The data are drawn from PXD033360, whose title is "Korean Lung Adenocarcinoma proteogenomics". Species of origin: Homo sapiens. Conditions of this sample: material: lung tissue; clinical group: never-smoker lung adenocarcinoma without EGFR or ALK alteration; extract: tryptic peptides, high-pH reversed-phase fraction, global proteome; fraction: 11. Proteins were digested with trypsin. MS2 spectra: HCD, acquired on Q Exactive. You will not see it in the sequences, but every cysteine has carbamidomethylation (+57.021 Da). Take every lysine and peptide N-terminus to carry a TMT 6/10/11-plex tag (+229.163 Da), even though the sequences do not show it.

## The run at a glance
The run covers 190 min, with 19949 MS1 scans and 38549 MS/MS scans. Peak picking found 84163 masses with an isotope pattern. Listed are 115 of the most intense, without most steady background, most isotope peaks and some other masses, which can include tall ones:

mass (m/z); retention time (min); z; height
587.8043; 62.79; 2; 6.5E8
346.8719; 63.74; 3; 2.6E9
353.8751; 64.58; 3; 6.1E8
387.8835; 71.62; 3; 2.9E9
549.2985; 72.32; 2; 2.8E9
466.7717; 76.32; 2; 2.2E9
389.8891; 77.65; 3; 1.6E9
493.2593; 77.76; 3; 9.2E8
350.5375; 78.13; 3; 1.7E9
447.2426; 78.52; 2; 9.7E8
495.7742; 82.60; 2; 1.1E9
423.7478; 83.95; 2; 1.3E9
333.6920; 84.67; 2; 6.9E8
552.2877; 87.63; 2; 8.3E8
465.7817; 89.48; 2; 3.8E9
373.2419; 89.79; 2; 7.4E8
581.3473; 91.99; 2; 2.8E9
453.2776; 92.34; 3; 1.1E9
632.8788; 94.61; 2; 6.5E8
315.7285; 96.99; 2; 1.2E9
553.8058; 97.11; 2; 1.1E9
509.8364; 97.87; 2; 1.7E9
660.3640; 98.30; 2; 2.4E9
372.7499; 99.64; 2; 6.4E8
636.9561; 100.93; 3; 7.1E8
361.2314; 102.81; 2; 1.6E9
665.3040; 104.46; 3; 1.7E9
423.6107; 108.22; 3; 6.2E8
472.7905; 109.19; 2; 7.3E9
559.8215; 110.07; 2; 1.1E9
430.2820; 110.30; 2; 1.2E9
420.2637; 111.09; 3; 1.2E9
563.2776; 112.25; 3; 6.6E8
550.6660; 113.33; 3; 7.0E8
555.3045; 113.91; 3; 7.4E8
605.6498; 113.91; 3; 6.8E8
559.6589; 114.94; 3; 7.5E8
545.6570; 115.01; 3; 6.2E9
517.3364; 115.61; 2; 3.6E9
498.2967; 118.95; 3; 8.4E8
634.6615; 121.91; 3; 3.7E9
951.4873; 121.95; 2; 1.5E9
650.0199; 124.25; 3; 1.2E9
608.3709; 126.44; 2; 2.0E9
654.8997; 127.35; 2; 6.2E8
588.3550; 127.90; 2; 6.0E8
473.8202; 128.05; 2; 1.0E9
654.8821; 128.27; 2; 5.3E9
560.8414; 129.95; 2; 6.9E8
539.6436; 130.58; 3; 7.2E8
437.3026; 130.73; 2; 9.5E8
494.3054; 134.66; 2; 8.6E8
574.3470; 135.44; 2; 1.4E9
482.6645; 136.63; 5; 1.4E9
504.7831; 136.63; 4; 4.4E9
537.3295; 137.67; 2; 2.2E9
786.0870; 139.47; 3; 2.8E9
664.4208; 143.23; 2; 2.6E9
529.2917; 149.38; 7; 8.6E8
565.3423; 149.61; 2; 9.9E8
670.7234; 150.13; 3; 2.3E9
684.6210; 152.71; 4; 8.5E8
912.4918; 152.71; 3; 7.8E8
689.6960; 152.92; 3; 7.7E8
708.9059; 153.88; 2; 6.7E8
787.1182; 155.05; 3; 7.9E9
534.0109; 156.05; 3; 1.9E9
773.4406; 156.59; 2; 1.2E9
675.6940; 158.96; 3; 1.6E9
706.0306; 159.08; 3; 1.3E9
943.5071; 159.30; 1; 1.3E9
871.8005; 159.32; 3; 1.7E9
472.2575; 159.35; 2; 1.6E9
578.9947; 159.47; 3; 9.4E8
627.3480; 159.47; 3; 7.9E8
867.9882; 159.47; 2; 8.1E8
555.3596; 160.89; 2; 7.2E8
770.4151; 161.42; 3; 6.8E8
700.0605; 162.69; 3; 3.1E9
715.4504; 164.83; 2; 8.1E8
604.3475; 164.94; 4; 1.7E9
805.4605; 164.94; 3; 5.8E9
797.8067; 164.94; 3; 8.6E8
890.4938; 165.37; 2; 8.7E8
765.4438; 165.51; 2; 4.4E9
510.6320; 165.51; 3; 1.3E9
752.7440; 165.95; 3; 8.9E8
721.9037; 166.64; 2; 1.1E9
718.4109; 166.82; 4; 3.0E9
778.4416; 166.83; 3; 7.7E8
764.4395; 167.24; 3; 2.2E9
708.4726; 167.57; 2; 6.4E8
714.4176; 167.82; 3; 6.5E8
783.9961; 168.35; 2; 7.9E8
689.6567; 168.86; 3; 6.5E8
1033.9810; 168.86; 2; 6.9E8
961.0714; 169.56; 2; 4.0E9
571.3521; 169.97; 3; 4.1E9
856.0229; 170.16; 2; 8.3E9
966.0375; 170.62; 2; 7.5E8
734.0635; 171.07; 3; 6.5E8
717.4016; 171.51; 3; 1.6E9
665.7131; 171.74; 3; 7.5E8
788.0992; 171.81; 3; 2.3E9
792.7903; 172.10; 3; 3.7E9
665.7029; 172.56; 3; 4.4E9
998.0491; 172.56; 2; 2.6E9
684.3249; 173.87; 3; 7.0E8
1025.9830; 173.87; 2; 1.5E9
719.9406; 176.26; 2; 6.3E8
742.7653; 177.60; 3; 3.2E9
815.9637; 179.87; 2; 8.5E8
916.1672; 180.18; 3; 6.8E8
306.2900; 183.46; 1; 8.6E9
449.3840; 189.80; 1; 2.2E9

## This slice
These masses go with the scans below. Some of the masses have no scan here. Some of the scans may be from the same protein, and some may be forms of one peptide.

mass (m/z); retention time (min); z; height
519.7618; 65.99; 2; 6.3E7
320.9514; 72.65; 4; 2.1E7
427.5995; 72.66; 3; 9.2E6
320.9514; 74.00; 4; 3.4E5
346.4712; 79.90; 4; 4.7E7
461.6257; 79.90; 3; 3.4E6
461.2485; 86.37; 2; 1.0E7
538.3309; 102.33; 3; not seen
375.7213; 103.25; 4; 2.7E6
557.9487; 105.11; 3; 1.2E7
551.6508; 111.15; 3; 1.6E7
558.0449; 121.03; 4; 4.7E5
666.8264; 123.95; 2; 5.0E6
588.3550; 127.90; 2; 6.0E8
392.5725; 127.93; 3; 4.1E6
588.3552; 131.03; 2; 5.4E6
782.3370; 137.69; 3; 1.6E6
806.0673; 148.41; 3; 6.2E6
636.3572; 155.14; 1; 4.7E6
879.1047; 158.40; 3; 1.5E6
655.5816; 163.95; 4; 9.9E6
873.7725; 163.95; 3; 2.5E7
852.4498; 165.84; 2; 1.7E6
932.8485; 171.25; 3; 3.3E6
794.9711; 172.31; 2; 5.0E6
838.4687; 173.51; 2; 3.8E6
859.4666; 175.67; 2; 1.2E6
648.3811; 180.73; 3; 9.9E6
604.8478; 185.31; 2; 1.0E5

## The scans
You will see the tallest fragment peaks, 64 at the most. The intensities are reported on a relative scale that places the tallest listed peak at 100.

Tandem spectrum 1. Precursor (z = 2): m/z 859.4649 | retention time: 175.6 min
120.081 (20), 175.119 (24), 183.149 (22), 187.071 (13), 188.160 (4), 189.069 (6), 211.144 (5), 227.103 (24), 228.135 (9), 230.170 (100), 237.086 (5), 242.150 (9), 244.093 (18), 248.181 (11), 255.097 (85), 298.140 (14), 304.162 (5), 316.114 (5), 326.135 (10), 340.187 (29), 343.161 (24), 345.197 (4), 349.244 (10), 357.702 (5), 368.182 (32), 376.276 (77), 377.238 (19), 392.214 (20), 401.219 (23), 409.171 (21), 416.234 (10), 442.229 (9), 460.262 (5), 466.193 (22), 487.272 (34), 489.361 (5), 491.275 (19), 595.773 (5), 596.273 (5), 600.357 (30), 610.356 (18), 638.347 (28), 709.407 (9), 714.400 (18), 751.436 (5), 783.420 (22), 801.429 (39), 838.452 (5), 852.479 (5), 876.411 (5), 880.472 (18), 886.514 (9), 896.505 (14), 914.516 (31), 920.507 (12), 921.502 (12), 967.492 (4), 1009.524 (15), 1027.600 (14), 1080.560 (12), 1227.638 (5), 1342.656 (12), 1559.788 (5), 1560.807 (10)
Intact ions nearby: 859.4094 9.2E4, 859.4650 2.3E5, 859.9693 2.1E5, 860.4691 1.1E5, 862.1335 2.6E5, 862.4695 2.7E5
Likeliest peptide: FNFLEQ[+0.9840]AFDK
Confidence in the match: 99%
Protein: BTB/POZ domain-containing protein KCTD12 (KCTD12, Q96CX2)
Annotated peaks: [(230.170, "cleaved tag"), (376.276, "y1+"), (638.347, "b3+"), (120.081, "imm F"), (491.275, "b2+"), (377.238, "b1+"), (880.472, "b5+"), (610.356, "a3+"), (1009.524, "b6+"), (1080.560, "b7+"), (1342.656, "b9+"), (349.244, "a1+"), (709.407, "y4+"), (852.479, "a5+"), (838.452, "y5+"), (751.436, "b4+"), (1227.638, "b8+"), (967.492, "y6+")]

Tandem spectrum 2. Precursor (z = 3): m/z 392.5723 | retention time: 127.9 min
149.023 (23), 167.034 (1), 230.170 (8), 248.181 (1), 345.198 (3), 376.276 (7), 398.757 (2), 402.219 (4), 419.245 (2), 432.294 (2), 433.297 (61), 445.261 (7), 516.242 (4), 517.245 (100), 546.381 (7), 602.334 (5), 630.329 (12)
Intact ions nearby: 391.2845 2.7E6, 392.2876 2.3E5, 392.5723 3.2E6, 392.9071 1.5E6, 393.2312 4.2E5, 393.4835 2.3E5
Likeliest peptide: DGDILGK
Confidence in the match: 99%
Protein: 10 kDa heat shock protein, mitochondrial (HSPE1, P61604) (or a close relative)
Annotated peaks: [(517.245, "b3+"), (433.297, "y2+"), (630.329, "b4+"), (230.170, "cleaved tag"), (376.276, "y1+"), (546.381, "y3+"), (602.334, "a4+"), (402.219, "b2+"), (345.198, "b1+")]

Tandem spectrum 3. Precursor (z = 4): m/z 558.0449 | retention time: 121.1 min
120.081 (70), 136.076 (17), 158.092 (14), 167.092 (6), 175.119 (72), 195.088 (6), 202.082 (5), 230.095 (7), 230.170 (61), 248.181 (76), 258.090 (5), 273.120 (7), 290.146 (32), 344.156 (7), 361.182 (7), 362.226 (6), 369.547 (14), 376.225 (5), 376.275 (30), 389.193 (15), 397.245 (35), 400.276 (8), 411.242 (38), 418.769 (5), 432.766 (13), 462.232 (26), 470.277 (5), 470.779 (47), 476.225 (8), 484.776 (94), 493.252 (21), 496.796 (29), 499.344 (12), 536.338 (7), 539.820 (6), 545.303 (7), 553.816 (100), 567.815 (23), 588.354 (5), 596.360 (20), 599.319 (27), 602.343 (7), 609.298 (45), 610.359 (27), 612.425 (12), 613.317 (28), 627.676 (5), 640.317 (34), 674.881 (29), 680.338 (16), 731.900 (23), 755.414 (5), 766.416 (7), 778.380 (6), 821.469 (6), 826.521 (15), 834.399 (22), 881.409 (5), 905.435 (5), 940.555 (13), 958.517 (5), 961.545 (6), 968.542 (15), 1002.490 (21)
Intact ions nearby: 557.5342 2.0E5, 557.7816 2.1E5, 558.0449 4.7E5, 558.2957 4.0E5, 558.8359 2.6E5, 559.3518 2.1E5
Likeliest peptide: VREHLQNLENSAFTADR
Confidence in the match: 99%
Protein: Ubiquitin carboxyl-terminal hydrolase 3 (USP3, Q9Y6I4)
Annotated peaks: [(553.816, "b7++"), (175.119, "y1+"), (120.081, "imm F"), (230.170, "cleaved tag"), (609.298, "y5+"), (290.146, "y2+"), (674.881, "b9++"), (496.796, "b6++"), (610.359, "b8++"), (462.232, "y4+"), (731.900, "b10++"), (493.252, "internal HLQN"), (680.338, "y6+"), (158.092, "y1-NH3+"), (369.547, "b7+++"), (432.766, "b5++"), (766.416, "b11-H2O++"), (361.182, "y3+"), (545.303, "b7-NH3++"), (273.120, "y2-NH3+"), (344.156, "y3-NH3+"), (881.409, "y8+"), (202.082, "internal NS"), (376.225, "b4++")]

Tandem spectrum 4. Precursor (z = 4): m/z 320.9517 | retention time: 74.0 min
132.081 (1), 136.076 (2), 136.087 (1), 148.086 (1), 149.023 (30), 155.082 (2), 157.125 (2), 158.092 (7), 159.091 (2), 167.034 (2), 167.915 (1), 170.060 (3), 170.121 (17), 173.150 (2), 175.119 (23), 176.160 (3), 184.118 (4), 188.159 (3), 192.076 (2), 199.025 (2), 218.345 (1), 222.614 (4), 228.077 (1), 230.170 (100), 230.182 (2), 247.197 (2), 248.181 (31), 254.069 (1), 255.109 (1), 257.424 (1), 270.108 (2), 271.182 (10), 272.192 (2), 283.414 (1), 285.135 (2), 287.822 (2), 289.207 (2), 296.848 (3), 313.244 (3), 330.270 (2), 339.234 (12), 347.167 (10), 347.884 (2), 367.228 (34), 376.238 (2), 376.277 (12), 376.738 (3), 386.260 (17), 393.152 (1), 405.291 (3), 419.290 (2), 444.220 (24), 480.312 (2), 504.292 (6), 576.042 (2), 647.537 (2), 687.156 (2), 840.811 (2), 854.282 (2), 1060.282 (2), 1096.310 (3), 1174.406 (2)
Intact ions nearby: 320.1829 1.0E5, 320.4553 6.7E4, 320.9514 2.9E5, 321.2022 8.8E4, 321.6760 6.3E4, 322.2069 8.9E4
Likeliest peptide: HLKPGDR
Confidence in the match: 98%
Protein: Sorbitol dehydrogenase (SORD, Q00796)
Annotated peaks: [(230.170, "cleaved tag"), (367.228, "b1+"), (444.220, "y4+"), (175.119, "y1+"), (339.234, "a1+"), (347.167, "y3+"), (158.092, "y1-NH3+"), (222.614, "y4++"), (184.118, "b1++"), (270.108, "internal PGD"), (480.312, "b2+"), (419.290, "b3++")]

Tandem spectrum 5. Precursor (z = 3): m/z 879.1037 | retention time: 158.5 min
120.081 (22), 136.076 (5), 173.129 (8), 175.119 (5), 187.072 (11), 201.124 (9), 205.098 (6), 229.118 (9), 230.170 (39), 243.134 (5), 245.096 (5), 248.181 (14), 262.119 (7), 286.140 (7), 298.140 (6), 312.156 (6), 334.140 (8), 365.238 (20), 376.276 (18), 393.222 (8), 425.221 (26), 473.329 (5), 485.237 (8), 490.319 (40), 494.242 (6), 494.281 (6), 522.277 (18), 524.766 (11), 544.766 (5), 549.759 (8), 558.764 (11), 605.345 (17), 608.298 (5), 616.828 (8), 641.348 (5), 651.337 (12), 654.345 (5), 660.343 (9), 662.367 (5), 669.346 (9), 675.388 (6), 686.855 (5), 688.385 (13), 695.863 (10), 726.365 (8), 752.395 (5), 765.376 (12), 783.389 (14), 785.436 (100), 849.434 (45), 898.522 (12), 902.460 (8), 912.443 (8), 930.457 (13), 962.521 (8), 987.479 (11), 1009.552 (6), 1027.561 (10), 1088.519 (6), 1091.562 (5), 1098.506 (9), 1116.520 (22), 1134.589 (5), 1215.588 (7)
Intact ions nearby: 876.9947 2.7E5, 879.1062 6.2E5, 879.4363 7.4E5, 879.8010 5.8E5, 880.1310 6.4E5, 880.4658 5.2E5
Likeliest peptide: EYFGGFGEVESIELPM[+15.9949]DNK
Confidence in the match: 99%
Protein: Heterogeneous nuclear ribonucleoprotein D0 (HNRNPD, Q14103)
Annotated peaks: [(785.436, "y5-CH4SO+"), (849.434, "y5+"), (490.319, "y2+"), (230.170, "cleaved tag"), (425.221, "y5++"), (1116.520, "b8+"), (120.081, "imm F"), (376.276, "y1+"), (522.277, "b2+"), (605.345, "y3+"), (783.389, "b5+"), (688.385, "y4-CH4SO+"), (930.457, "b6+"), (765.376, "b5-H2O+"), (651.337, "b3-H2O+"), (898.522, "y6-CH4SO+"), (987.479, "b7+"), (187.072, "internal GE"), (1027.561, "y7-CH4SO+"), (201.124, "internal SI"), (669.346, "b3+"), (1098.506, "b8-H2O+"), (229.118, "internal EV"), (902.460, "a6+"), (393.222, "y5-CH4SO++"), (962.521, "y6+"), (726.365, "b4+"), (912.443, "b6-H2O+"), (334.140, "internal FGE"), (173.129, "internal SI-CO"), (286.140, "internal GEV"), (1215.588, "b9+"), (262.119, "internal FGG"), (1088.519, "a8+"), (205.098, "internal FG"), (494.281, "a2+"), (136.076, "imm Y"), (245.096, "internal PM[+15.9949]"), (1091.562, "y7+"), (641.348, "a3+"), (243.134, "internal IE")]

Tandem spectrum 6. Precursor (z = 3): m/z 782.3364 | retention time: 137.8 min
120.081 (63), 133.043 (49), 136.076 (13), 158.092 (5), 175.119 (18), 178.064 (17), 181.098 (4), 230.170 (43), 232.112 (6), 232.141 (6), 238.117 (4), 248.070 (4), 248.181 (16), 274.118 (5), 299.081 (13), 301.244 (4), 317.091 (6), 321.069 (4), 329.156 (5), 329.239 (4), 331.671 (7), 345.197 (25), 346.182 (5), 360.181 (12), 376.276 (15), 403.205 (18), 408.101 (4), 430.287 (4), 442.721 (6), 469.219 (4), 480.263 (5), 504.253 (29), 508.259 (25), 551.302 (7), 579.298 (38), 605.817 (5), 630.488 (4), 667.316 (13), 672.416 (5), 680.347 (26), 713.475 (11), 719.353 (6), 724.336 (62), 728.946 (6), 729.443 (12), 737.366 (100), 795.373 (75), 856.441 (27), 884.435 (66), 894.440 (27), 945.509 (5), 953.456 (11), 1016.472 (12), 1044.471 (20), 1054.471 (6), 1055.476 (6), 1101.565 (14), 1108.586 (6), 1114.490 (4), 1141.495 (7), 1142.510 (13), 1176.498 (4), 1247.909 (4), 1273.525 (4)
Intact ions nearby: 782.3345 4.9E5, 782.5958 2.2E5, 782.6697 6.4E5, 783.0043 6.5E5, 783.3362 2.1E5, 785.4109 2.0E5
Likeliest peptide: DYATGFCCSCVAGYTGNGR
Confidence in the match: 99%
Protein: Nidogen-1 (NID1, P14543)
Annotated peaks: [(737.366, "b5+"), (795.373, "y8+"), (884.435, "b6+"), (120.081, "imm F"), (724.336, "y7+"), (133.043, "imm C(cam)"), (230.170, "cleaved tag"), (579.298, "b3+"), (504.253, "y5+"), (894.440, "y9+"), (856.441, "a6+"), (680.347, "b4+"), (508.259, "b2+"), (345.197, "b1+"), (1044.471, "b7+"), (175.119, "y1+"), (403.205, "y4+"), (667.316, "y6+"), (136.076, "imm Y"), (1016.472, "a7+"), (551.302, "a3+"), (1141.495, "y11+"), (1055.476, "y10+ M+1"), (1054.471, "y10+"), (719.353, "b5-H2O+"), (232.141, "y2+"), (158.092, "y1-NH3+"), (329.156, "y3-NH3+"), (480.263, "a2+"), (346.182, "y3+"), (321.069, "internal CC"), (248.070, "internal CS"), (408.101, "internal CCS"), (1273.525, "b9-H2O+")]

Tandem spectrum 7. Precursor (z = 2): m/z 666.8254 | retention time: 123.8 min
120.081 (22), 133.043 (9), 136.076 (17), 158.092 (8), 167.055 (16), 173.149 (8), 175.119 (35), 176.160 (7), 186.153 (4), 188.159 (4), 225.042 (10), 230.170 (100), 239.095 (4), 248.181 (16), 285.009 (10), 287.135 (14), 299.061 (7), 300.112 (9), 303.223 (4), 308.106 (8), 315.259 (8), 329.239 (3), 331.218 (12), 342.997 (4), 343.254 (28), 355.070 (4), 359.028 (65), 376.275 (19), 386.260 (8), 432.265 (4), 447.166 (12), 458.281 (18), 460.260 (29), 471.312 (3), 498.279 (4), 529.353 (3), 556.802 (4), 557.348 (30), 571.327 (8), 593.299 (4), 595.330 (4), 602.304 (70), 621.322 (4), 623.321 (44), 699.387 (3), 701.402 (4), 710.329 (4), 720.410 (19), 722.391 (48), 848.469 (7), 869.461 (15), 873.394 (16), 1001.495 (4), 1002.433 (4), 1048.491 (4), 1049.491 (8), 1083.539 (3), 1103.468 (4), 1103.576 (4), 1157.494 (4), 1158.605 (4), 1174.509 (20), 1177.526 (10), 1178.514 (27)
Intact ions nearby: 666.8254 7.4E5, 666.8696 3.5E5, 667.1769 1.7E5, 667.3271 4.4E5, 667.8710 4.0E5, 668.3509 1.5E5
Likeliest peptide: TEYVFCRE
Confidence in the match: 99%
Protein: BTB/POZ domain-containing protein KCTD12 (KCTD12, Q96CX2)
Annotated peaks: [(230.170, "cleaved tag"), (722.391, "b4+"), (623.321, "b3+"), (460.260, "b2+"), (120.081, "imm F"), (136.076, "imm Y"), (873.394, "y6+"), (869.461, "b5+"), (287.135, "y2-NH3+"), (331.218, "b1+"), (447.166, "y3-NH3+"), (133.043, "imm C(cam)"), (710.329, "y5+"), (432.265, "a2+"), (1002.433, "y7+"), (593.299, "b7++"), (595.330, "a3+"), (303.223, "a1+")]

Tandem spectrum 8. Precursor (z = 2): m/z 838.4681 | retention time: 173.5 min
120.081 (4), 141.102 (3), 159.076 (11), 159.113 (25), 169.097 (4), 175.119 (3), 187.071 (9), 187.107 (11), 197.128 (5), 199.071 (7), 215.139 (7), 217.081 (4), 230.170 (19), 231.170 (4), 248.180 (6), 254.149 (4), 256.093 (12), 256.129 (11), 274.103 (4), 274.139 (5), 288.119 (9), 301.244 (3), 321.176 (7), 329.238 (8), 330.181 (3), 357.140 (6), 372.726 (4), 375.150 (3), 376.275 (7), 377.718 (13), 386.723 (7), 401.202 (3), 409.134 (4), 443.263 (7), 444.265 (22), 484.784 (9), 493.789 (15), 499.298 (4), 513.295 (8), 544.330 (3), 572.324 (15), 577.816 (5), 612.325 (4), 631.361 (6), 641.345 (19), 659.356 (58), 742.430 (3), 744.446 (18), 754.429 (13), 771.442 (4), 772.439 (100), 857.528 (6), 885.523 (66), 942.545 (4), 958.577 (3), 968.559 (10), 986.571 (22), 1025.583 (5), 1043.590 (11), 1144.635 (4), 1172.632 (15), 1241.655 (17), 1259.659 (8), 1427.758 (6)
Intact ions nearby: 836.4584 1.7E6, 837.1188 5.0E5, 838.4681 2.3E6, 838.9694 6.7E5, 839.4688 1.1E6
Likeliest peptide: VDQSILTGESVSVI
Confidence in the match: 99%
Protein: Sarcoplasmic/endoplasmic reticulum calcium ATPase 2 (ATP2A2, P16615) (or a close relative)
Annotated peaks: [(772.439, "b5+"), (885.523, "b6+"), (659.356, "b4+"), (159.113, "internal SV-CO"), (444.265, "b2+"), (986.571, "b7+"), (230.170, "cleaved tag"), (641.345, "b4-H2O+"), (744.446, "a5+"), (1241.655, "b10-H2O+"), (1172.632, "b9+"), (572.324, "b3+"), (754.429, "b5-H2O+"), (256.093, "internal GES-H2O"), (187.107, "internal SV"), (256.129, "internal SVS-H2O"), (1043.590, "b8+"), (159.076, "internal TG"), (968.559, "b7-H2O+"), (187.071, "internal GE"), (288.119, "internal TGE"), (1259.659, "b10+"), (329.238, "b1+"), (215.139, "internal LT"), (199.071, "internal ES-H2O"), (857.528, "a6+"), (1427.758, "b12-H2O+"), (631.361, "a4+"), (1025.583, "b8-H2O+"), (197.128, "internal LT-H2O"), (274.139, "internal SVS"), (1144.635, "a9+"), (217.081, "internal ES"), (231.170, "y2+"), (274.103, "internal GES"), (169.097, "internal SV-H2O"), (375.150, "internal TGES"), (301.244, "a1+"), (958.577, "a7+"), (544.330, "a3+"), (401.202, "internal LTGE")]

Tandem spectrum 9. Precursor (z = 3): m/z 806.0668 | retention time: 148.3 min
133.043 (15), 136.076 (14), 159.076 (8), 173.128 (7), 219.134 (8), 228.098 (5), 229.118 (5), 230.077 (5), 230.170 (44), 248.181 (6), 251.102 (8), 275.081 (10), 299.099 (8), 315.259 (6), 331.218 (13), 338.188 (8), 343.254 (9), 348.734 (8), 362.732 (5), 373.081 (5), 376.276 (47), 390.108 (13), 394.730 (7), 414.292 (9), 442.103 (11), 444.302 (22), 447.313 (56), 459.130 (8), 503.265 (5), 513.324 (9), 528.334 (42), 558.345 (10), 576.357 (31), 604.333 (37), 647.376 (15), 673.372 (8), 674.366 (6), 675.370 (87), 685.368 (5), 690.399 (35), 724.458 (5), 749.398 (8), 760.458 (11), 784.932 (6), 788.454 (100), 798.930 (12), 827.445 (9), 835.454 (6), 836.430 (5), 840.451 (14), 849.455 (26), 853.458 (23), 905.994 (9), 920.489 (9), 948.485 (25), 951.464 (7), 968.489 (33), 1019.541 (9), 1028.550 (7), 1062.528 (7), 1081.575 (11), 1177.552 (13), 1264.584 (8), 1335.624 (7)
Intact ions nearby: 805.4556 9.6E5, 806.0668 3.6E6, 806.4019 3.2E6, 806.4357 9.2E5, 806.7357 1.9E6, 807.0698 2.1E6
Likeliest peptide: TICALCNDSALDYNEAK
Confidence in the match: 99%
Protein: Sarcoplasmic/endoplasmic reticulum calcium ATPase 2 (ATP2A2, P16615) (or a close relative)
Annotated peaks: [(788.454, "b5+"), (675.370, "b4+"), (447.313, "y2+"), (376.276, "y1+"), (230.170, "cleaved tag"), (604.333, "b3+"), (690.399, "y4+"), (968.489, "y6+"), (576.357, "y3+"), (948.485, "b6+"), (853.458, "y5+"), (444.302, "b2+"), (133.043, "imm C(cam)"), (647.376, "a4+"), (136.076, "imm Y"), (390.108, "internal CND"), (1177.552, "b8+"), (331.218, "b1+"), (1081.575, "y7+"), (760.458, "a5+"), (558.345, "y3-H2O+"), (275.081, "internal CN"), (920.489, "a6+"), (159.076, "internal SA"), (1264.584, "b9+"), (673.372, "y4-NH3+"), (1335.624, "b10+"), (1062.528, "b7+"), (951.464, "y6-NH3+"), (835.454, "y5-H2O+"), (229.118, "internal LD"), (230.077, "internal ND"), (836.430, "y5-NH3+")]

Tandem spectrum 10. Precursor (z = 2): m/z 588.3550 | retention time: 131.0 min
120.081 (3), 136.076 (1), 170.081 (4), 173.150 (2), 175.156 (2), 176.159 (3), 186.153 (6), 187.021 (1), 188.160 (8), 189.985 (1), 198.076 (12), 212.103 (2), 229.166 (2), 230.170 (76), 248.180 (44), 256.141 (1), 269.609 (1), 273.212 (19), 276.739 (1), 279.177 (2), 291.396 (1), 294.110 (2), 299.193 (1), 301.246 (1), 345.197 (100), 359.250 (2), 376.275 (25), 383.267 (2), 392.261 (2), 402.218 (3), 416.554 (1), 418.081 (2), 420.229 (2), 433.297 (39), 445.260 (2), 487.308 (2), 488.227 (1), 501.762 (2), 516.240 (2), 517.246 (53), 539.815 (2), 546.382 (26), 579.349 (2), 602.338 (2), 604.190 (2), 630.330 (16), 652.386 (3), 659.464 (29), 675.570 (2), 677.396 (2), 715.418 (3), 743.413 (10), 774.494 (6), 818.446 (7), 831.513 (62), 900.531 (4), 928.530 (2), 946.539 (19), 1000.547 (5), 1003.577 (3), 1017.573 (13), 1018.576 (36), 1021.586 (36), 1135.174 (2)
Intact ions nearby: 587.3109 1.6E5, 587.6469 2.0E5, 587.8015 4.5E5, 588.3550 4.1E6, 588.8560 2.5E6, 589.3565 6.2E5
The same neutral mass as scan 2, at another charge, but 3 min later. Recurring here: scan 2's b1+, b2+, b3+, b4+, y1+, y2+ and y3+.
Likeliest peptide: DGDILGK
Confidence in the match: 99%
Protein: 10 kDa heat shock protein, mitochondrial (HSPE1, P61604) (or a close relative)
Annotated peaks: [(345.197, "b1+"), (230.170, "cleaved tag"), (831.513, "y6+"), (517.246, "b3+"), (433.297, "y2+"), (659.464, "y4+"), (546.382, "y3+"), (376.275, "y1+"), (630.330, "b4+"), (743.413, "b5+"), (774.494, "y5+"), (402.218, "b2+"), (715.418, "a5+"), (579.349, "parent-H2O++"), (359.250, "y1-NH3+"), (602.338, "a4+")]

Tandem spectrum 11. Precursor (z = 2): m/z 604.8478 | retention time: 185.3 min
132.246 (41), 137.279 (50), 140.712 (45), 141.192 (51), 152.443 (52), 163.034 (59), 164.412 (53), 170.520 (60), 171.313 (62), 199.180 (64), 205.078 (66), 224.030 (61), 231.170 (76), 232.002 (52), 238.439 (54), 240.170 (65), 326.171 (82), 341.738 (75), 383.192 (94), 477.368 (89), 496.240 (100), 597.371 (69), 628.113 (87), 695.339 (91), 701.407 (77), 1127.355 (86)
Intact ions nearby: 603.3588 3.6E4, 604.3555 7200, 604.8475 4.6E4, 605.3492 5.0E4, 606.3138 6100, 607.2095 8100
Likeliest peptide: not identified

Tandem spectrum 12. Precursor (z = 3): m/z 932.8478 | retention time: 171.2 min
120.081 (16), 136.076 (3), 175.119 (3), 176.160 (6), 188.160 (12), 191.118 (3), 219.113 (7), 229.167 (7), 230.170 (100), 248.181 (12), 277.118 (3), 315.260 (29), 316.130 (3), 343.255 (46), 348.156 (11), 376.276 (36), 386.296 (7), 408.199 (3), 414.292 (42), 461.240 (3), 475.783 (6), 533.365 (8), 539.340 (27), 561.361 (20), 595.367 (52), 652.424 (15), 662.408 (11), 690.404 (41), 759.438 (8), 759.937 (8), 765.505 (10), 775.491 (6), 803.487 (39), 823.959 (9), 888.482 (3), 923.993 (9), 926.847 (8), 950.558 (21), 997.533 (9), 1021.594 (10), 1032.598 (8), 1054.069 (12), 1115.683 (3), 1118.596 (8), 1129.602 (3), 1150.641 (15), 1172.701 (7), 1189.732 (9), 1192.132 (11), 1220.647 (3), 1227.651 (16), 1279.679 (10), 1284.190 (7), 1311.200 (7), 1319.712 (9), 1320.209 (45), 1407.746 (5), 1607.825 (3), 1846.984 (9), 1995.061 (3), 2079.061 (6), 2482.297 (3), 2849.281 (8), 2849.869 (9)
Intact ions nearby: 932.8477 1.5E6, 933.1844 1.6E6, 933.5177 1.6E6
Likeliest peptide: LAFELFAEEQAEGPNRLLYK
Confidence in the match: 99%
Protein: Lysophospholipid acyltransferase LPCAT4 (LPCAT4, Q643R3)
Annotated peaks: [(230.170, "cleaved tag"), (595.367, "y8++"), (343.255, "b1+"), (414.292, "b2+"), (690.404, "b4+"), (803.487, "b5+"), (376.276, "y1+"), (315.260, "a1+"), (539.340, "y2+"), (950.558, "b6+"), (561.361, "b3+"), (120.081, "imm F"), (1227.651, "y19++"), (1150.641, "b8+"), (652.424, "y3+"), (1054.069, "y16++"), (348.156, "internal AFE"), (1192.132, "y18++"), (662.408, "a4+"), (765.505, "y4+"), (1021.594, "b7+"), (1279.679, "b9+"), (997.533, "y15++"), (1189.732, "y8+"), (1846.984, "y14+"), (923.993, "y14++"), (823.959, "y12++"), (926.847, "parent-H2O+++"), (759.937, "y11++ M+1"), (759.438, "y11++"), (533.365, "a3+"), (1118.596, "y17++"), (219.113, "internal AF"), (1172.701, "y8-NH3+"), (386.296, "a2+"), (775.491, "a5+"), (1407.746, "b10+"), (1607.825, "b12+"), (136.076, "imm Y"), (191.118, "internal AF-CO"), (1129.602, "b18++"), (461.240, "internal AFEL"), (1115.683, "y7-NH3+"), (277.118, "internal FE"), (888.482, "y13++")]

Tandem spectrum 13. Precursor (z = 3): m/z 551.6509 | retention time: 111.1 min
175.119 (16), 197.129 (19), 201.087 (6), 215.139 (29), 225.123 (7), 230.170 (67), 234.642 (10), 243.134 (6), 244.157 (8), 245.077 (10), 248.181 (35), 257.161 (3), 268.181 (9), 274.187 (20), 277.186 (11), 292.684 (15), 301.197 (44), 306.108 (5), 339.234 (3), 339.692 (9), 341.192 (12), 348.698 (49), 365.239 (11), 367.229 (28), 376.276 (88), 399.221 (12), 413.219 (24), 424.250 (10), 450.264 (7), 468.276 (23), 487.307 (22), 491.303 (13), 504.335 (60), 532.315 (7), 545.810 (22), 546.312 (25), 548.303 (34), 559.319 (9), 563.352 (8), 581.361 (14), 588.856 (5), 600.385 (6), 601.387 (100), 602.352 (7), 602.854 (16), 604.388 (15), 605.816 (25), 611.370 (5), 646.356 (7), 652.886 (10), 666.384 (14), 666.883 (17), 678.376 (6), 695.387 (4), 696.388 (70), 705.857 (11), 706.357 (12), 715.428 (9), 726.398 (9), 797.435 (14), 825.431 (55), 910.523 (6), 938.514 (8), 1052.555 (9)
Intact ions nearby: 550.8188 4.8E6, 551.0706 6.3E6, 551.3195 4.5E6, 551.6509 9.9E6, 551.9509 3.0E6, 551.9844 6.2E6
Likeliest peptide: HTLDELNPQK
Confidence in the match: 99%
Protein: 5'-AMP-activated protein kinase catalytic subunit alpha-1 (PRKAA1, Q13131)
Annotated peaks: [(601.387, "y3+"), (376.276, "y1+"), (696.388, "b4+"), (230.170, "cleaved tag"), (504.335, "y2+"), (825.431, "b5+"), (348.698, "b4++"), (301.197, "y3++"), (215.139, "internal TL"), (367.229, "b1+"), (413.219, "b5++"), (468.276, "b2+"), (487.307, "y2-NH3+"), (197.129, "internal TL-H2O"), (292.684, "y3-NH3++"), (797.435, "a5+"), (581.361, "b3+"), (245.077, "internal DE"), (234.642, "b2++"), (339.692, "b4-H2O++"), (715.428, "y4+"), (1052.555, "b7+"), (938.514, "b6+"), (563.352, "b3-H2O+"), (244.157, "y2-NH3++"), (450.264, "b2-H2O+"), (225.123, "internal EL-H2O"), (243.134, "internal EL"), (910.523, "a6+"), (678.376, "b4-H2O+"), (339.234, "a1+")]

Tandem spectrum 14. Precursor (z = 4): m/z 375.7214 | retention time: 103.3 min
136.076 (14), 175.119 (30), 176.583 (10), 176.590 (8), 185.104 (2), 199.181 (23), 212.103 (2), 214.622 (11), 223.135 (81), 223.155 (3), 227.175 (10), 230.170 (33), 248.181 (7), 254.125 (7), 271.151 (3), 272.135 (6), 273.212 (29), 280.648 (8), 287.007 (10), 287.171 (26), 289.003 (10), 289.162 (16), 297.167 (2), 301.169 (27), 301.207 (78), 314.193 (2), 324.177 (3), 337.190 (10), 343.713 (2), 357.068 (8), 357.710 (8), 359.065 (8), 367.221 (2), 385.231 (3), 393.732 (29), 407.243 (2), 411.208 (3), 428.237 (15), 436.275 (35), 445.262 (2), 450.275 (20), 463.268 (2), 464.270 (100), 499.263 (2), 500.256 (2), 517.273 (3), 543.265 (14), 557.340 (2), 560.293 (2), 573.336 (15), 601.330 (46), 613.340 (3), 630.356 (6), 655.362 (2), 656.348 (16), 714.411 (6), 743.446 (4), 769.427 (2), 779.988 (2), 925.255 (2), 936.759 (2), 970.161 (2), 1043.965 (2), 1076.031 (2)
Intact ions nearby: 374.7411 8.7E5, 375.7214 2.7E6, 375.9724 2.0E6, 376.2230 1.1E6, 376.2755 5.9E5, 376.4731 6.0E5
Likeliest peptide: AYHLIIDNRR
Confidence in the match: 99%
Protein: 5'-AMP-activated protein kinase catalytic subunit alpha-1 (PRKAA1, Q13131) (or a close relative)
Annotated peaks: [(464.270, "b2+"), (223.135, "y3++"), (301.207, "b1+"), (601.330, "b3+"), (436.275, "a2+"), (230.170, "cleaved tag"), (175.119, "y1+"), (393.732, "y6++"), (273.212, "a1+"), (301.169, "b3++"), (199.181, "internal LI-CO"), (450.275, "y7++"), (656.348, "y5-NH3+"), (428.237, "y3-NH3+"), (573.336, "a3+"), (136.076, "imm Y"), (543.265, "y4-NH3+"), (214.622, "y3-NH3++"), (227.175, "internal LI"), (337.190, "y5++"), (357.710, "b4++"), (280.648, "y4++"), (714.411, "b4+"), (272.135, "y4-NH3++"), (271.151, "internal NR"), (314.193, "y2-NH3+"), (499.263, "internal IDNR"), (445.262, "y3+"), (769.427, "y6-NH3+"), (560.293, "y4+"), (655.362, "y5-H2O+")]

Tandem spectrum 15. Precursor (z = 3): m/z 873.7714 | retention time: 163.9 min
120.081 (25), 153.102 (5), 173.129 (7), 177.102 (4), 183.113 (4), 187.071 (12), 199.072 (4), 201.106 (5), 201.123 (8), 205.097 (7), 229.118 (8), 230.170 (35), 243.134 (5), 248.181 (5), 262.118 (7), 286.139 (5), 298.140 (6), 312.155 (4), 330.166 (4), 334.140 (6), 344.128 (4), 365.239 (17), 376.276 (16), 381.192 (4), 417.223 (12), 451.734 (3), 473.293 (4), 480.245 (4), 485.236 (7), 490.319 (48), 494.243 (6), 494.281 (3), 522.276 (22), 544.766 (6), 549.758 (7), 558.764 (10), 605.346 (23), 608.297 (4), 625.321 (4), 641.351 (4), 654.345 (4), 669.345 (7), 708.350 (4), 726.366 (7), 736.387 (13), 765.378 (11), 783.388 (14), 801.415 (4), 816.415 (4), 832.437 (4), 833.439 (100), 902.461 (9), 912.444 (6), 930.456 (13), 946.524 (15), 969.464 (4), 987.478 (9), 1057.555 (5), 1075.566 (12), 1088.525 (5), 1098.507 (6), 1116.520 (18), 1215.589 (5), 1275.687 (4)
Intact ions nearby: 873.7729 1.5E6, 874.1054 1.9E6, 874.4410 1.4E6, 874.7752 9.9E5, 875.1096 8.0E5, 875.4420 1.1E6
Relative to scan 5, the neutral mass is about 16.00 Da lighter. The peaks in common include scan 5's b5+, b6+, b7+, b8+, b9+, y1+, y2+ and y3+. Moved by the same mass, divided by the ion's charge: scan 5's y5+ to 833.439, y5++ to 417.223, y6+ to 946.524, y7+ to 1075.566.
Likeliest peptide: EYFGGFGEVESIELPMDNK
Confidence in the match: 99%
Protein: Heterogeneous nuclear ribonucleoprotein D0 (HNRNPD, Q14103)
Annotated peaks: [(833.439, "y5+"), (490.319, "y2+"), (230.170, "cleaved tag"), (120.081, "imm F"), (605.346, "y3+"), (522.276, "b2+"), (1116.520, "b8+"), (376.276, "y1+"), (946.524, "y6+"), (783.388, "b5+"), (736.387, "y4+"), (930.456, "b6+"), (187.071, "internal GE"), (1075.566, "y7+"), (417.223, "y5++"), (765.378, "b5-H2O+"), (987.478, "b7+"), (902.461, "a6+"), (201.123, "internal SI"), (229.118, "internal EV"), (173.129, "internal SI-CO"), (262.118, "internal FGG"), (669.345, "b3+"), (726.366, "b4+"), (205.097, "internal FG"), (912.444, "b6-H2O+"), (334.140, "internal FGE"), (1098.507, "b8-H2O+"), (1215.589, "b9+"), (243.134, "internal IE"), (1057.555, "y7-H2O+"), (286.139, "internal GEV"), (1088.525, "a8+"), (816.415, "y5-NH3+"), (473.293, "y2-NH3+"), (312.155, "internal ESI-H2O"), (183.113, "internal SI-H2O"), (330.166, "internal ESI"), (708.350, "b4-H2O+"), (177.102, "internal FG-CO"), (641.351, "a3+"), (344.128, "internal PMD"), (1275.687, "y9+"), (969.464, "b7-H2O+"), (494.281, "a2+")]

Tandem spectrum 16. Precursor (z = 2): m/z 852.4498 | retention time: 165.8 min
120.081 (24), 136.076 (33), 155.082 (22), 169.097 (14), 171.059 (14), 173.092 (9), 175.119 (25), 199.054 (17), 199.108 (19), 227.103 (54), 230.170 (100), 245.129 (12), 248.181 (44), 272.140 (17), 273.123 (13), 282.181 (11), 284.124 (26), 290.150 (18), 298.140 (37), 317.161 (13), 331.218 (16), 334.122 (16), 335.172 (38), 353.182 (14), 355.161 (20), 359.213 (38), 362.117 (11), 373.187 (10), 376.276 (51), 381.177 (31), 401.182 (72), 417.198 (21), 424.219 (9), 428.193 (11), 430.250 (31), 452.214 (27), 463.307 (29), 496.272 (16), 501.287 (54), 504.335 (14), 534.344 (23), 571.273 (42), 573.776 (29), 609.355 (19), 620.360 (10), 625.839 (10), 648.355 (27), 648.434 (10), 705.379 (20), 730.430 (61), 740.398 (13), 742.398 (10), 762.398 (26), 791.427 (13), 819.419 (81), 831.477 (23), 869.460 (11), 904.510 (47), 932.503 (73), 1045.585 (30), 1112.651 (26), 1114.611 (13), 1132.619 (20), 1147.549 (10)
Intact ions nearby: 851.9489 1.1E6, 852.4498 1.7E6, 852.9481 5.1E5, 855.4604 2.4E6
Likeliest peptide: EAAFGGGLLSPGPEAT at M+1
Confidence in the match: 99%
Protein: Transcription factor RelB (RELB, Q01201)
Annotated peaks: [(230.170, "cleaved tag"), (819.419, "b7+"), (932.503, "b8+"), (501.287, "b3+"), (904.510, "a8+"), (571.273, "y6+"), (359.213, "b1+"), (298.140, "internal PEA"), (381.177, "internal PGPE"), (430.250, "b2+"), (1045.585, "b9+"), (648.355, "b4+"), (452.214, "internal PGPEA"), (762.398, "b6+"), (284.124, "internal GPE"), (120.081, "imm F"), (417.198, "y4+"), (1132.619, "b10+"), (355.161, "internal GPEA"), (705.379, "b5+"), (290.150, "internal AAF"), (331.218, "a1+"), (1114.611, "b10-H2O+"), (791.427, "a7+"), (620.360, "a4+"), (173.092, "y2-H2O+")]

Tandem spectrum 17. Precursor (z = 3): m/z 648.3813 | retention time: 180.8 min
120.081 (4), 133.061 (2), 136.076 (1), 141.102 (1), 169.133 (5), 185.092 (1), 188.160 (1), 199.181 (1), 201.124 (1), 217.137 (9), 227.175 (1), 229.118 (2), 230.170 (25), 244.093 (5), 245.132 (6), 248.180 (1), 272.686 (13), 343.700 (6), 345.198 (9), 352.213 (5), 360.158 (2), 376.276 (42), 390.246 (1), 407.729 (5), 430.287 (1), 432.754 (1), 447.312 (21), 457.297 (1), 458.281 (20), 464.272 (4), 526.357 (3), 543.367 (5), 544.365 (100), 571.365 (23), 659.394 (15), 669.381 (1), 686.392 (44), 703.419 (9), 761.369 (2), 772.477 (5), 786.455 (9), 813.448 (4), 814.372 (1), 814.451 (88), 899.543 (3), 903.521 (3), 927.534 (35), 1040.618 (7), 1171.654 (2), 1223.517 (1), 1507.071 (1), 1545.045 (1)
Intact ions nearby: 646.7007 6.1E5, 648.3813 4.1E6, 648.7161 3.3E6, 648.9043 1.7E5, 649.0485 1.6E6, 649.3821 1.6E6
Likeliest peptide: DLLDQILMLDPAK
Confidence in the match: 99%
Protein: Serine/threonine-protein kinase PRP4 homolog (PRP4K, Q13523)
Annotated peaks: [(544.365, "y3+"), (814.451, "b5+"), (686.392, "b4+"), (376.276, "y1+"), (927.534, "b6+"), (230.170, "cleaved tag"), (571.365, "b3+"), (447.312, "y2+"), (458.281, "b2+"), (659.394, "y4+"), (272.686, "y3++"), (345.198, "b1+"), (217.137, "internal LM-CO"), (786.455, "a5+"), (1040.618, "b7+"), (245.132, "internal LM"), (244.093, "internal DQ"), (772.477, "y5+"), (543.367, "a3+"), (899.543, "a6+"), (526.357, "y3-H2O+"), (903.521, "y6+"), (1171.654, "b8+"), (360.158, "internal MLD"), (229.118, "internal LD"), (199.181, "internal LL-CO"), (227.175, "internal LL"), (430.287, "a2+"), (201.124, "internal LD-CO")]

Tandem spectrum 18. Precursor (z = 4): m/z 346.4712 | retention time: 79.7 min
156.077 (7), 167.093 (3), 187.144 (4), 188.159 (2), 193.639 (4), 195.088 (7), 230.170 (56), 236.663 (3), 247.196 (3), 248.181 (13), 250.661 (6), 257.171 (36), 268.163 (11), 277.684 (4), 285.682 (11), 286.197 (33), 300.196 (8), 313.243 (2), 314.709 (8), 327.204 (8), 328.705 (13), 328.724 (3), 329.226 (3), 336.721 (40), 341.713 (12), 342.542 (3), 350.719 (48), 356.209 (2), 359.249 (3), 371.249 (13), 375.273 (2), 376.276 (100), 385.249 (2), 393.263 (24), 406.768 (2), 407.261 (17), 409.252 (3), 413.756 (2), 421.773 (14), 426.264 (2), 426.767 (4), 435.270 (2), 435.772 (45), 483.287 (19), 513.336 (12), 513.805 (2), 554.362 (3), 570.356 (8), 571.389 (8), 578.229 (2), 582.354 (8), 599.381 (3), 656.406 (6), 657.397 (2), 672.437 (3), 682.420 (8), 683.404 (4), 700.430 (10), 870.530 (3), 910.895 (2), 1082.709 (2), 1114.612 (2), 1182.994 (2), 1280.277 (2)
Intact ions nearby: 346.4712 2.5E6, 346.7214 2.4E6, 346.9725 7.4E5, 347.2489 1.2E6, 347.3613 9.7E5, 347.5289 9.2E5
Likeliest peptide: RGGVTLGHK
Confidence in the match: 99%
Protein: Sorbitol dehydrogenase (SORD, Q00796)
Annotated peaks: [(376.276, "y1+"), (230.170, "cleaved tag"), (350.719, "b5++"), (435.772, "b7++"), (257.171, "y2++"), (483.287, "b3-NH3+"), (407.261, "b6++"), (341.713, "b5-H2O++"), (513.336, "y2+"), (285.682, "y3++"), (700.430, "b5+"), (682.420, "b5-H2O+"), (582.354, "b4-NH3+"), (300.196, "b4++"), (571.389, "a4+"), (570.356, "y3+"), (195.088, "internal GH"), (250.661, "b3++"), (193.639, "b1++"), (426.767, "b7-H2O++"), (683.404, "b5-NH3+"), (359.249, "y1-NH3+"), (599.381, "b4+"), (870.530, "b7+"), (167.093, "internal GH-CO"), (672.437, "a5+"), (426.264, "b2-NH3+")]

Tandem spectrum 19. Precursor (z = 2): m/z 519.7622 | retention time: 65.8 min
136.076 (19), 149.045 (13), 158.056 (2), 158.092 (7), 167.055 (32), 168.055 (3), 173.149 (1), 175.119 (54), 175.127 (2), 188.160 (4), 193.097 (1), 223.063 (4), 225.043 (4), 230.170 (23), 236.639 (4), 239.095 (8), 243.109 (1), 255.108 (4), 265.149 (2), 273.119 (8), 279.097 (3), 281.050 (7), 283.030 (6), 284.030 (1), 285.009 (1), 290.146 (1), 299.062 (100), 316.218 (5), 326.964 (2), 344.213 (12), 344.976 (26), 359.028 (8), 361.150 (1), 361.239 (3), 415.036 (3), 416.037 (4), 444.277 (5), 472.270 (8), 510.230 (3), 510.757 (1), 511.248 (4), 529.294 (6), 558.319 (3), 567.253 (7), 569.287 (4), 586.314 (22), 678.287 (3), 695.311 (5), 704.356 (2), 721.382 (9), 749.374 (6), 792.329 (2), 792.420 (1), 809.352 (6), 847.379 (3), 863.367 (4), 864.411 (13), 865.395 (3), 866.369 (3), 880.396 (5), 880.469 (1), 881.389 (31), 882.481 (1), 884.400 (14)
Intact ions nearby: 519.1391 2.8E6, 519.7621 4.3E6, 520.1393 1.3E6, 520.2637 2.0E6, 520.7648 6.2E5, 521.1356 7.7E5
Likeliest peptide: NQGGYDR
Confidence in the match: 99%
Protein: RNA-binding protein 3 (RBM3, P98179)
Annotated peaks: [(175.119, "y1+"), (230.170, "cleaved tag"), (586.314, "b4+"), (136.076, "imm Y"), (864.411, "b6+"), (344.213, "b1+"), (721.382, "a5+"), (472.270, "b2+"), (273.119, "y2-NH3+"), (158.092, "y1-NH3+"), (567.253, "y5+"), (529.294, "b3+"), (749.374, "b5+"), (695.311, "y6+"), (444.277, "a2+"), (316.218, "a1+"), (511.248, "parent-NH3++"), (569.287, "b4-NH3+"), (558.319, "a4+"), (510.230, "y4+"), (847.379, "b6-NH3+"), (678.287, "y6-NH3+"), (510.757, "parent-H2O++"), (290.146, "y2+"), (243.109, "internal QGG")]

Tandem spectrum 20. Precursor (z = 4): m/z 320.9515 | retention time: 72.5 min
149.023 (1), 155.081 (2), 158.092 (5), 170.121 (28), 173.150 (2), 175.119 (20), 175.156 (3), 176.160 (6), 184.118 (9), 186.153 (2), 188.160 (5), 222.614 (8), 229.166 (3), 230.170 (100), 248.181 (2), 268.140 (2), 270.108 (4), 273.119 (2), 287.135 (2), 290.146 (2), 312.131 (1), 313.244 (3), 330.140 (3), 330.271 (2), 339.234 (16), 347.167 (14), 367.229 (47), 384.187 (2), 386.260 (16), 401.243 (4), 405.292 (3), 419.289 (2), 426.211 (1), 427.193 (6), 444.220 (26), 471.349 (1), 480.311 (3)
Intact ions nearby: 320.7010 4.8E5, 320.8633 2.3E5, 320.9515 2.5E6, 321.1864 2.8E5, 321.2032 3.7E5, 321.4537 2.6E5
Same precursor as scan 4, but 2 min earlier. The peaks in common include scan 4's b1+, b1++, b2+, b3++, y1+, y3+, y4+ and y4++.
Likeliest peptide: HLKPGDR
Confidence in the match: 99%
Protein: Sorbitol dehydrogenase (SORD, Q00796)
Annotated peaks: [(230.170, "cleaved tag"), (367.229, "b1+"), (444.220, "y4+"), (175.119, "y1+"), (339.234, "a1+"), (347.167, "y3+"), (184.118, "b1++"), (222.614, "y4++"), (427.193, "y4-NH3+"), (158.092, "y1-NH3+"), (401.243, "y5++"), (270.108, "internal PGD"), (330.140, "y3-NH3+"), (480.311, "b2+"), (419.289, "b3++"), (273.119, "y2-NH3+"), (155.081, "internal PG"), (290.146, "y2+"), (471.349, "internal LK"), (426.211, "y4-H2O+")]

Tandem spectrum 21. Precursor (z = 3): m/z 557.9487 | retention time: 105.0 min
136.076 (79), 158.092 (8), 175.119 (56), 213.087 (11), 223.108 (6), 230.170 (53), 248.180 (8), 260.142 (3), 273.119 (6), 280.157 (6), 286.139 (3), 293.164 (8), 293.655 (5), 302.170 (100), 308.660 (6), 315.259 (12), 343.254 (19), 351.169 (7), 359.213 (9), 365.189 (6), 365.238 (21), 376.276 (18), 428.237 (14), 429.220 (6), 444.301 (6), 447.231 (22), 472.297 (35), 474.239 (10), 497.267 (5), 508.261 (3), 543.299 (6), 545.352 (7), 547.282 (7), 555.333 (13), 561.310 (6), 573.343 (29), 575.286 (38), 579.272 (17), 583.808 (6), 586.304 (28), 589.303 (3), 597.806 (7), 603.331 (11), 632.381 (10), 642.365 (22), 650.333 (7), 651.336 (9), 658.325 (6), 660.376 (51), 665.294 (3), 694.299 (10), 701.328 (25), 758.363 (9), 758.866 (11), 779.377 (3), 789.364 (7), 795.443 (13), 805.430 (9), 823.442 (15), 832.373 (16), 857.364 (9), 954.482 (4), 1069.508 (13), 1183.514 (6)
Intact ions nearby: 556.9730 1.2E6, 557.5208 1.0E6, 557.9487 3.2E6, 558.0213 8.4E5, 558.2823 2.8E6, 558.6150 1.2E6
Likeliest peptide: IETSYMDGTNRR
Confidence in the match: 99%
Protein: Nidogen-1 (NID1, P14543)
Annotated peaks: [(302.170, "y5++"), (136.076, "imm Y"), (175.119, "y1+"), (230.170, "cleaved tag"), (660.376, "b4+"), (472.297, "b2+"), (573.343, "b3+"), (586.304, "y5-NH3+"), (701.328, "y6-NH3+"), (642.365, "b4-H2O+"), (343.254, "b1+"), (832.373, "y7-NH3+"), (823.442, "b5+"), (428.237, "y3-NH3+"), (555.333, "b3-H2O+"), (795.443, "a5+"), (1069.508, "b7+"), (315.259, "a1+"), (603.331, "y5+"), (632.381, "a4+"), (805.430, "b5-H2O+"), (158.092, "y1-NH3+"), (293.164, "y5-H2O++"), (351.169, "y6-NH3++"), (545.352, "a3+"), (429.220, "internal GTNR"), (1183.514, "y10-NH3+"), (444.301, "a2+"), (273.119, "internal GTN"), (293.655, "y5-NH3++"), (954.482, "b6+"), (665.294, "y11++")]

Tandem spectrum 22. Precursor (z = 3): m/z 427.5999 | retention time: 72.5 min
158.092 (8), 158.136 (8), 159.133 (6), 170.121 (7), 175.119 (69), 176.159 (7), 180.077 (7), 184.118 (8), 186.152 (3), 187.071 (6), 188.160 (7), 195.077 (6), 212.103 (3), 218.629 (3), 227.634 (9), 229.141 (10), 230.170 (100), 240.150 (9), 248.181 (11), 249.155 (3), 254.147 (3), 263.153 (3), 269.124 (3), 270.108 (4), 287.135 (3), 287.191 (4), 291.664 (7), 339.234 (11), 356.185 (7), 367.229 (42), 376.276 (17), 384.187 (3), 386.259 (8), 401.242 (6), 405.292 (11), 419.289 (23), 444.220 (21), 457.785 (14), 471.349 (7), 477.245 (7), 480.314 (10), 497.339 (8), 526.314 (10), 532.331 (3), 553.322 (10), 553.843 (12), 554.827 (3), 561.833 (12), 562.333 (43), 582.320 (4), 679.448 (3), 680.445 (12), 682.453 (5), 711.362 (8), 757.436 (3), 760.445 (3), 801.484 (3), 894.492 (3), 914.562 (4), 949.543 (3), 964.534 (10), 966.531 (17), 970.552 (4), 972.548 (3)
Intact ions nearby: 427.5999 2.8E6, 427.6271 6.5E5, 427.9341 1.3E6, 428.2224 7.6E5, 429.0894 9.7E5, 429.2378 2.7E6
Same neutral mass as scan 4, at another charge. Shared peaks include scan 4's b1+, b1++, b2+, b3++, y1+ and y4+.
Likeliest peptide: HLKPGDR
Confidence in the match: 90%
Protein: Sorbitol dehydrogenase (SORD, Q00796)
Annotated peaks: [(230.170, "cleaved tag"), (175.119, "y1+"), (367.229, "b1+"), (419.289, "b3++"), (444.220, "y4+"), (457.785, "y6++"), (553.843, "b6++"), (339.234, "a1+"), (480.314, "b2+"), (158.092, "y1-NH3+"), (184.118, "b1++"), (401.242, "y5++"), (270.108, "internal PGD"), (914.562, "y6+"), (801.484, "y5+")]

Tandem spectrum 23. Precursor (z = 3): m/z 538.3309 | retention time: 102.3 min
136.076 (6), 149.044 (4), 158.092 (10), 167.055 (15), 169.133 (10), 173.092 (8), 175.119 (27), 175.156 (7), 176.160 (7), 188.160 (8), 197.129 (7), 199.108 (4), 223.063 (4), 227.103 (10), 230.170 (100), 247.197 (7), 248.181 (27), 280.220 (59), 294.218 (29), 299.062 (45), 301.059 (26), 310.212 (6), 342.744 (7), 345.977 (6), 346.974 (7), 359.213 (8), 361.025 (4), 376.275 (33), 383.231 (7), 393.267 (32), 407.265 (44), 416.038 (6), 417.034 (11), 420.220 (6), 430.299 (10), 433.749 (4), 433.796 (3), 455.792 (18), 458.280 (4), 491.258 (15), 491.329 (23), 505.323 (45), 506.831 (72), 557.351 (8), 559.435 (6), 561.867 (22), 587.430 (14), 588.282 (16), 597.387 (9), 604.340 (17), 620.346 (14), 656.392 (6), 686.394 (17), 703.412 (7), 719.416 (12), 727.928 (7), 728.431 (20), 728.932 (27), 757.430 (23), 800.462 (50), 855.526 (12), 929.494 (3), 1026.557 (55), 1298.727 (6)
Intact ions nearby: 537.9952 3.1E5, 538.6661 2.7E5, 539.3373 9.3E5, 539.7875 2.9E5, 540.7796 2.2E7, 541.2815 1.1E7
Likeliest peptide: KPEPVLATGSR
Confidence in the match: 99%
Protein: Bone morphogenetic protein 1 (BMP1, P13497)
Annotated peaks: [(230.170, "cleaved tag"), (1026.557, "y10+"), (800.462, "y8+"), (505.323, "b5++"), (407.265, "b3++"), (294.218, "b1++"), (175.119, "y1+"), (561.867, "b6++"), (455.792, "b4++"), (604.340, "y6+"), (491.258, "y5+"), (587.430, "b1+"), (158.092, "y1-NH3+"), (597.387, "b7++"), (342.744, "b2++"), (703.412, "y7+"), (559.435, "a1+"), (310.212, "internal PVL"), (420.220, "y4+")]

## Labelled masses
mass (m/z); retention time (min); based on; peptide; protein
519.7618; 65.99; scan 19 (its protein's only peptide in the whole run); NQGGYDR; RBM3 (rests on one peptide)
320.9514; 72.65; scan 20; HLKPGDR; SORD
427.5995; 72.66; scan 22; HLKPGDR; SORD
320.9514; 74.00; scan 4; HLKPGDR; SORD
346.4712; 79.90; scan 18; RGGVTLGHK; SORD
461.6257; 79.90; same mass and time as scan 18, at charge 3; RGGVTLGHK; SORD
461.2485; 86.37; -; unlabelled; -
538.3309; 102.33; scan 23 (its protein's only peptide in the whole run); KPEPVLATGSR; BMP1 (rests on one peptide)
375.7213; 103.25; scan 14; AYHLIIDNRR; PRKAA1 (or a close relative)
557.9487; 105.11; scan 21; IETSYMDGTNRR; NID1
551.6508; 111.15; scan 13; HTLDELNPQK; PRKAA1
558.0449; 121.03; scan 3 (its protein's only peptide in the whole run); VREHLQNLENSAFTADR; USP3 (rests on one peptide)
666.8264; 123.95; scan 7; TEYVFCRE; KCTD12
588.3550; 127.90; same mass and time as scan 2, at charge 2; DGDILGK; HSPE1 (or a close relative)
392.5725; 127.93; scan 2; DGDILGK; HSPE1 (or a close relative)
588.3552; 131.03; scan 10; DGDILGK; HSPE1 (or a close relative)
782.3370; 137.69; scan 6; DYATGFCCSCVAGYTGNGR; NID1
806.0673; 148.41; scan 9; TICALCNDSALDYNEAK; ATP2A2 (or a close relative)
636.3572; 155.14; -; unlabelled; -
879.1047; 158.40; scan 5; EYFGGFGEVESIELPM[+15.9949]DNK; HNRNPD
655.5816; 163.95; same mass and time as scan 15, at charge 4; EYFGGFGEVESIELPMDNK; HNRNPD
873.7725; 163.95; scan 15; EYFGGFGEVESIELPMDNK; HNRNPD
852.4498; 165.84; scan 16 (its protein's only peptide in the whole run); EAAFGGGLLSPGPEAT at M+1; RELB (rests on one peptide)
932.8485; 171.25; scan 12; LAFELFAEEQAEGPNRLLYK; LPCAT4
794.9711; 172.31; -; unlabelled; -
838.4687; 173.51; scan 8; VDQSILTGESVSVI; ATP2A2 (or a close relative)
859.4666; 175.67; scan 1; FNFLEQ[+0.9840]AFDK; KCTD12
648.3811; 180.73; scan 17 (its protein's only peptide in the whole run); DLLDQILMLDPAK; PRP4K (rests on one peptide)
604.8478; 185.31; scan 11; unlabelled; -

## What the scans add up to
- Scans 1 and 7: 2 peptides of BTB/POZ domain-containing protein KCTD12 (KCTD12, Q96CX2). These scans cover residues 274-283 and 318-325 of its 325 residues.
- Scans 4, 18, 20 and 22: 2 peptides of Sorbitol dehydrogenase (SORD, Q00796). These scans cover residues 85-91 and 167-175 of its 357 residues.
- Scans 6 and 21: 2 peptides of Nidogen-1 (NID1, P14543). These scans cover residues 405-423 and 1090-1101 of its 1247 residues.
- Scans 8 and 9: 2 peptides of Sarcoplasmic/endoplasmic reticulum calcium ATPase 2 (ATP2A2, P16615). These scans cover residues 175-188 and 415-431 of its 1042 residues. Each could also come from a close relative.
- Scans 13 and 14: 2 peptides of 5'-AMP-activated protein kinase catalytic subunit alpha-1 (PRKAA1, Q13131). These scans cover residues 334-343 and 387-396 of its 559 residues. 1 of the peptides could also come from a close relative.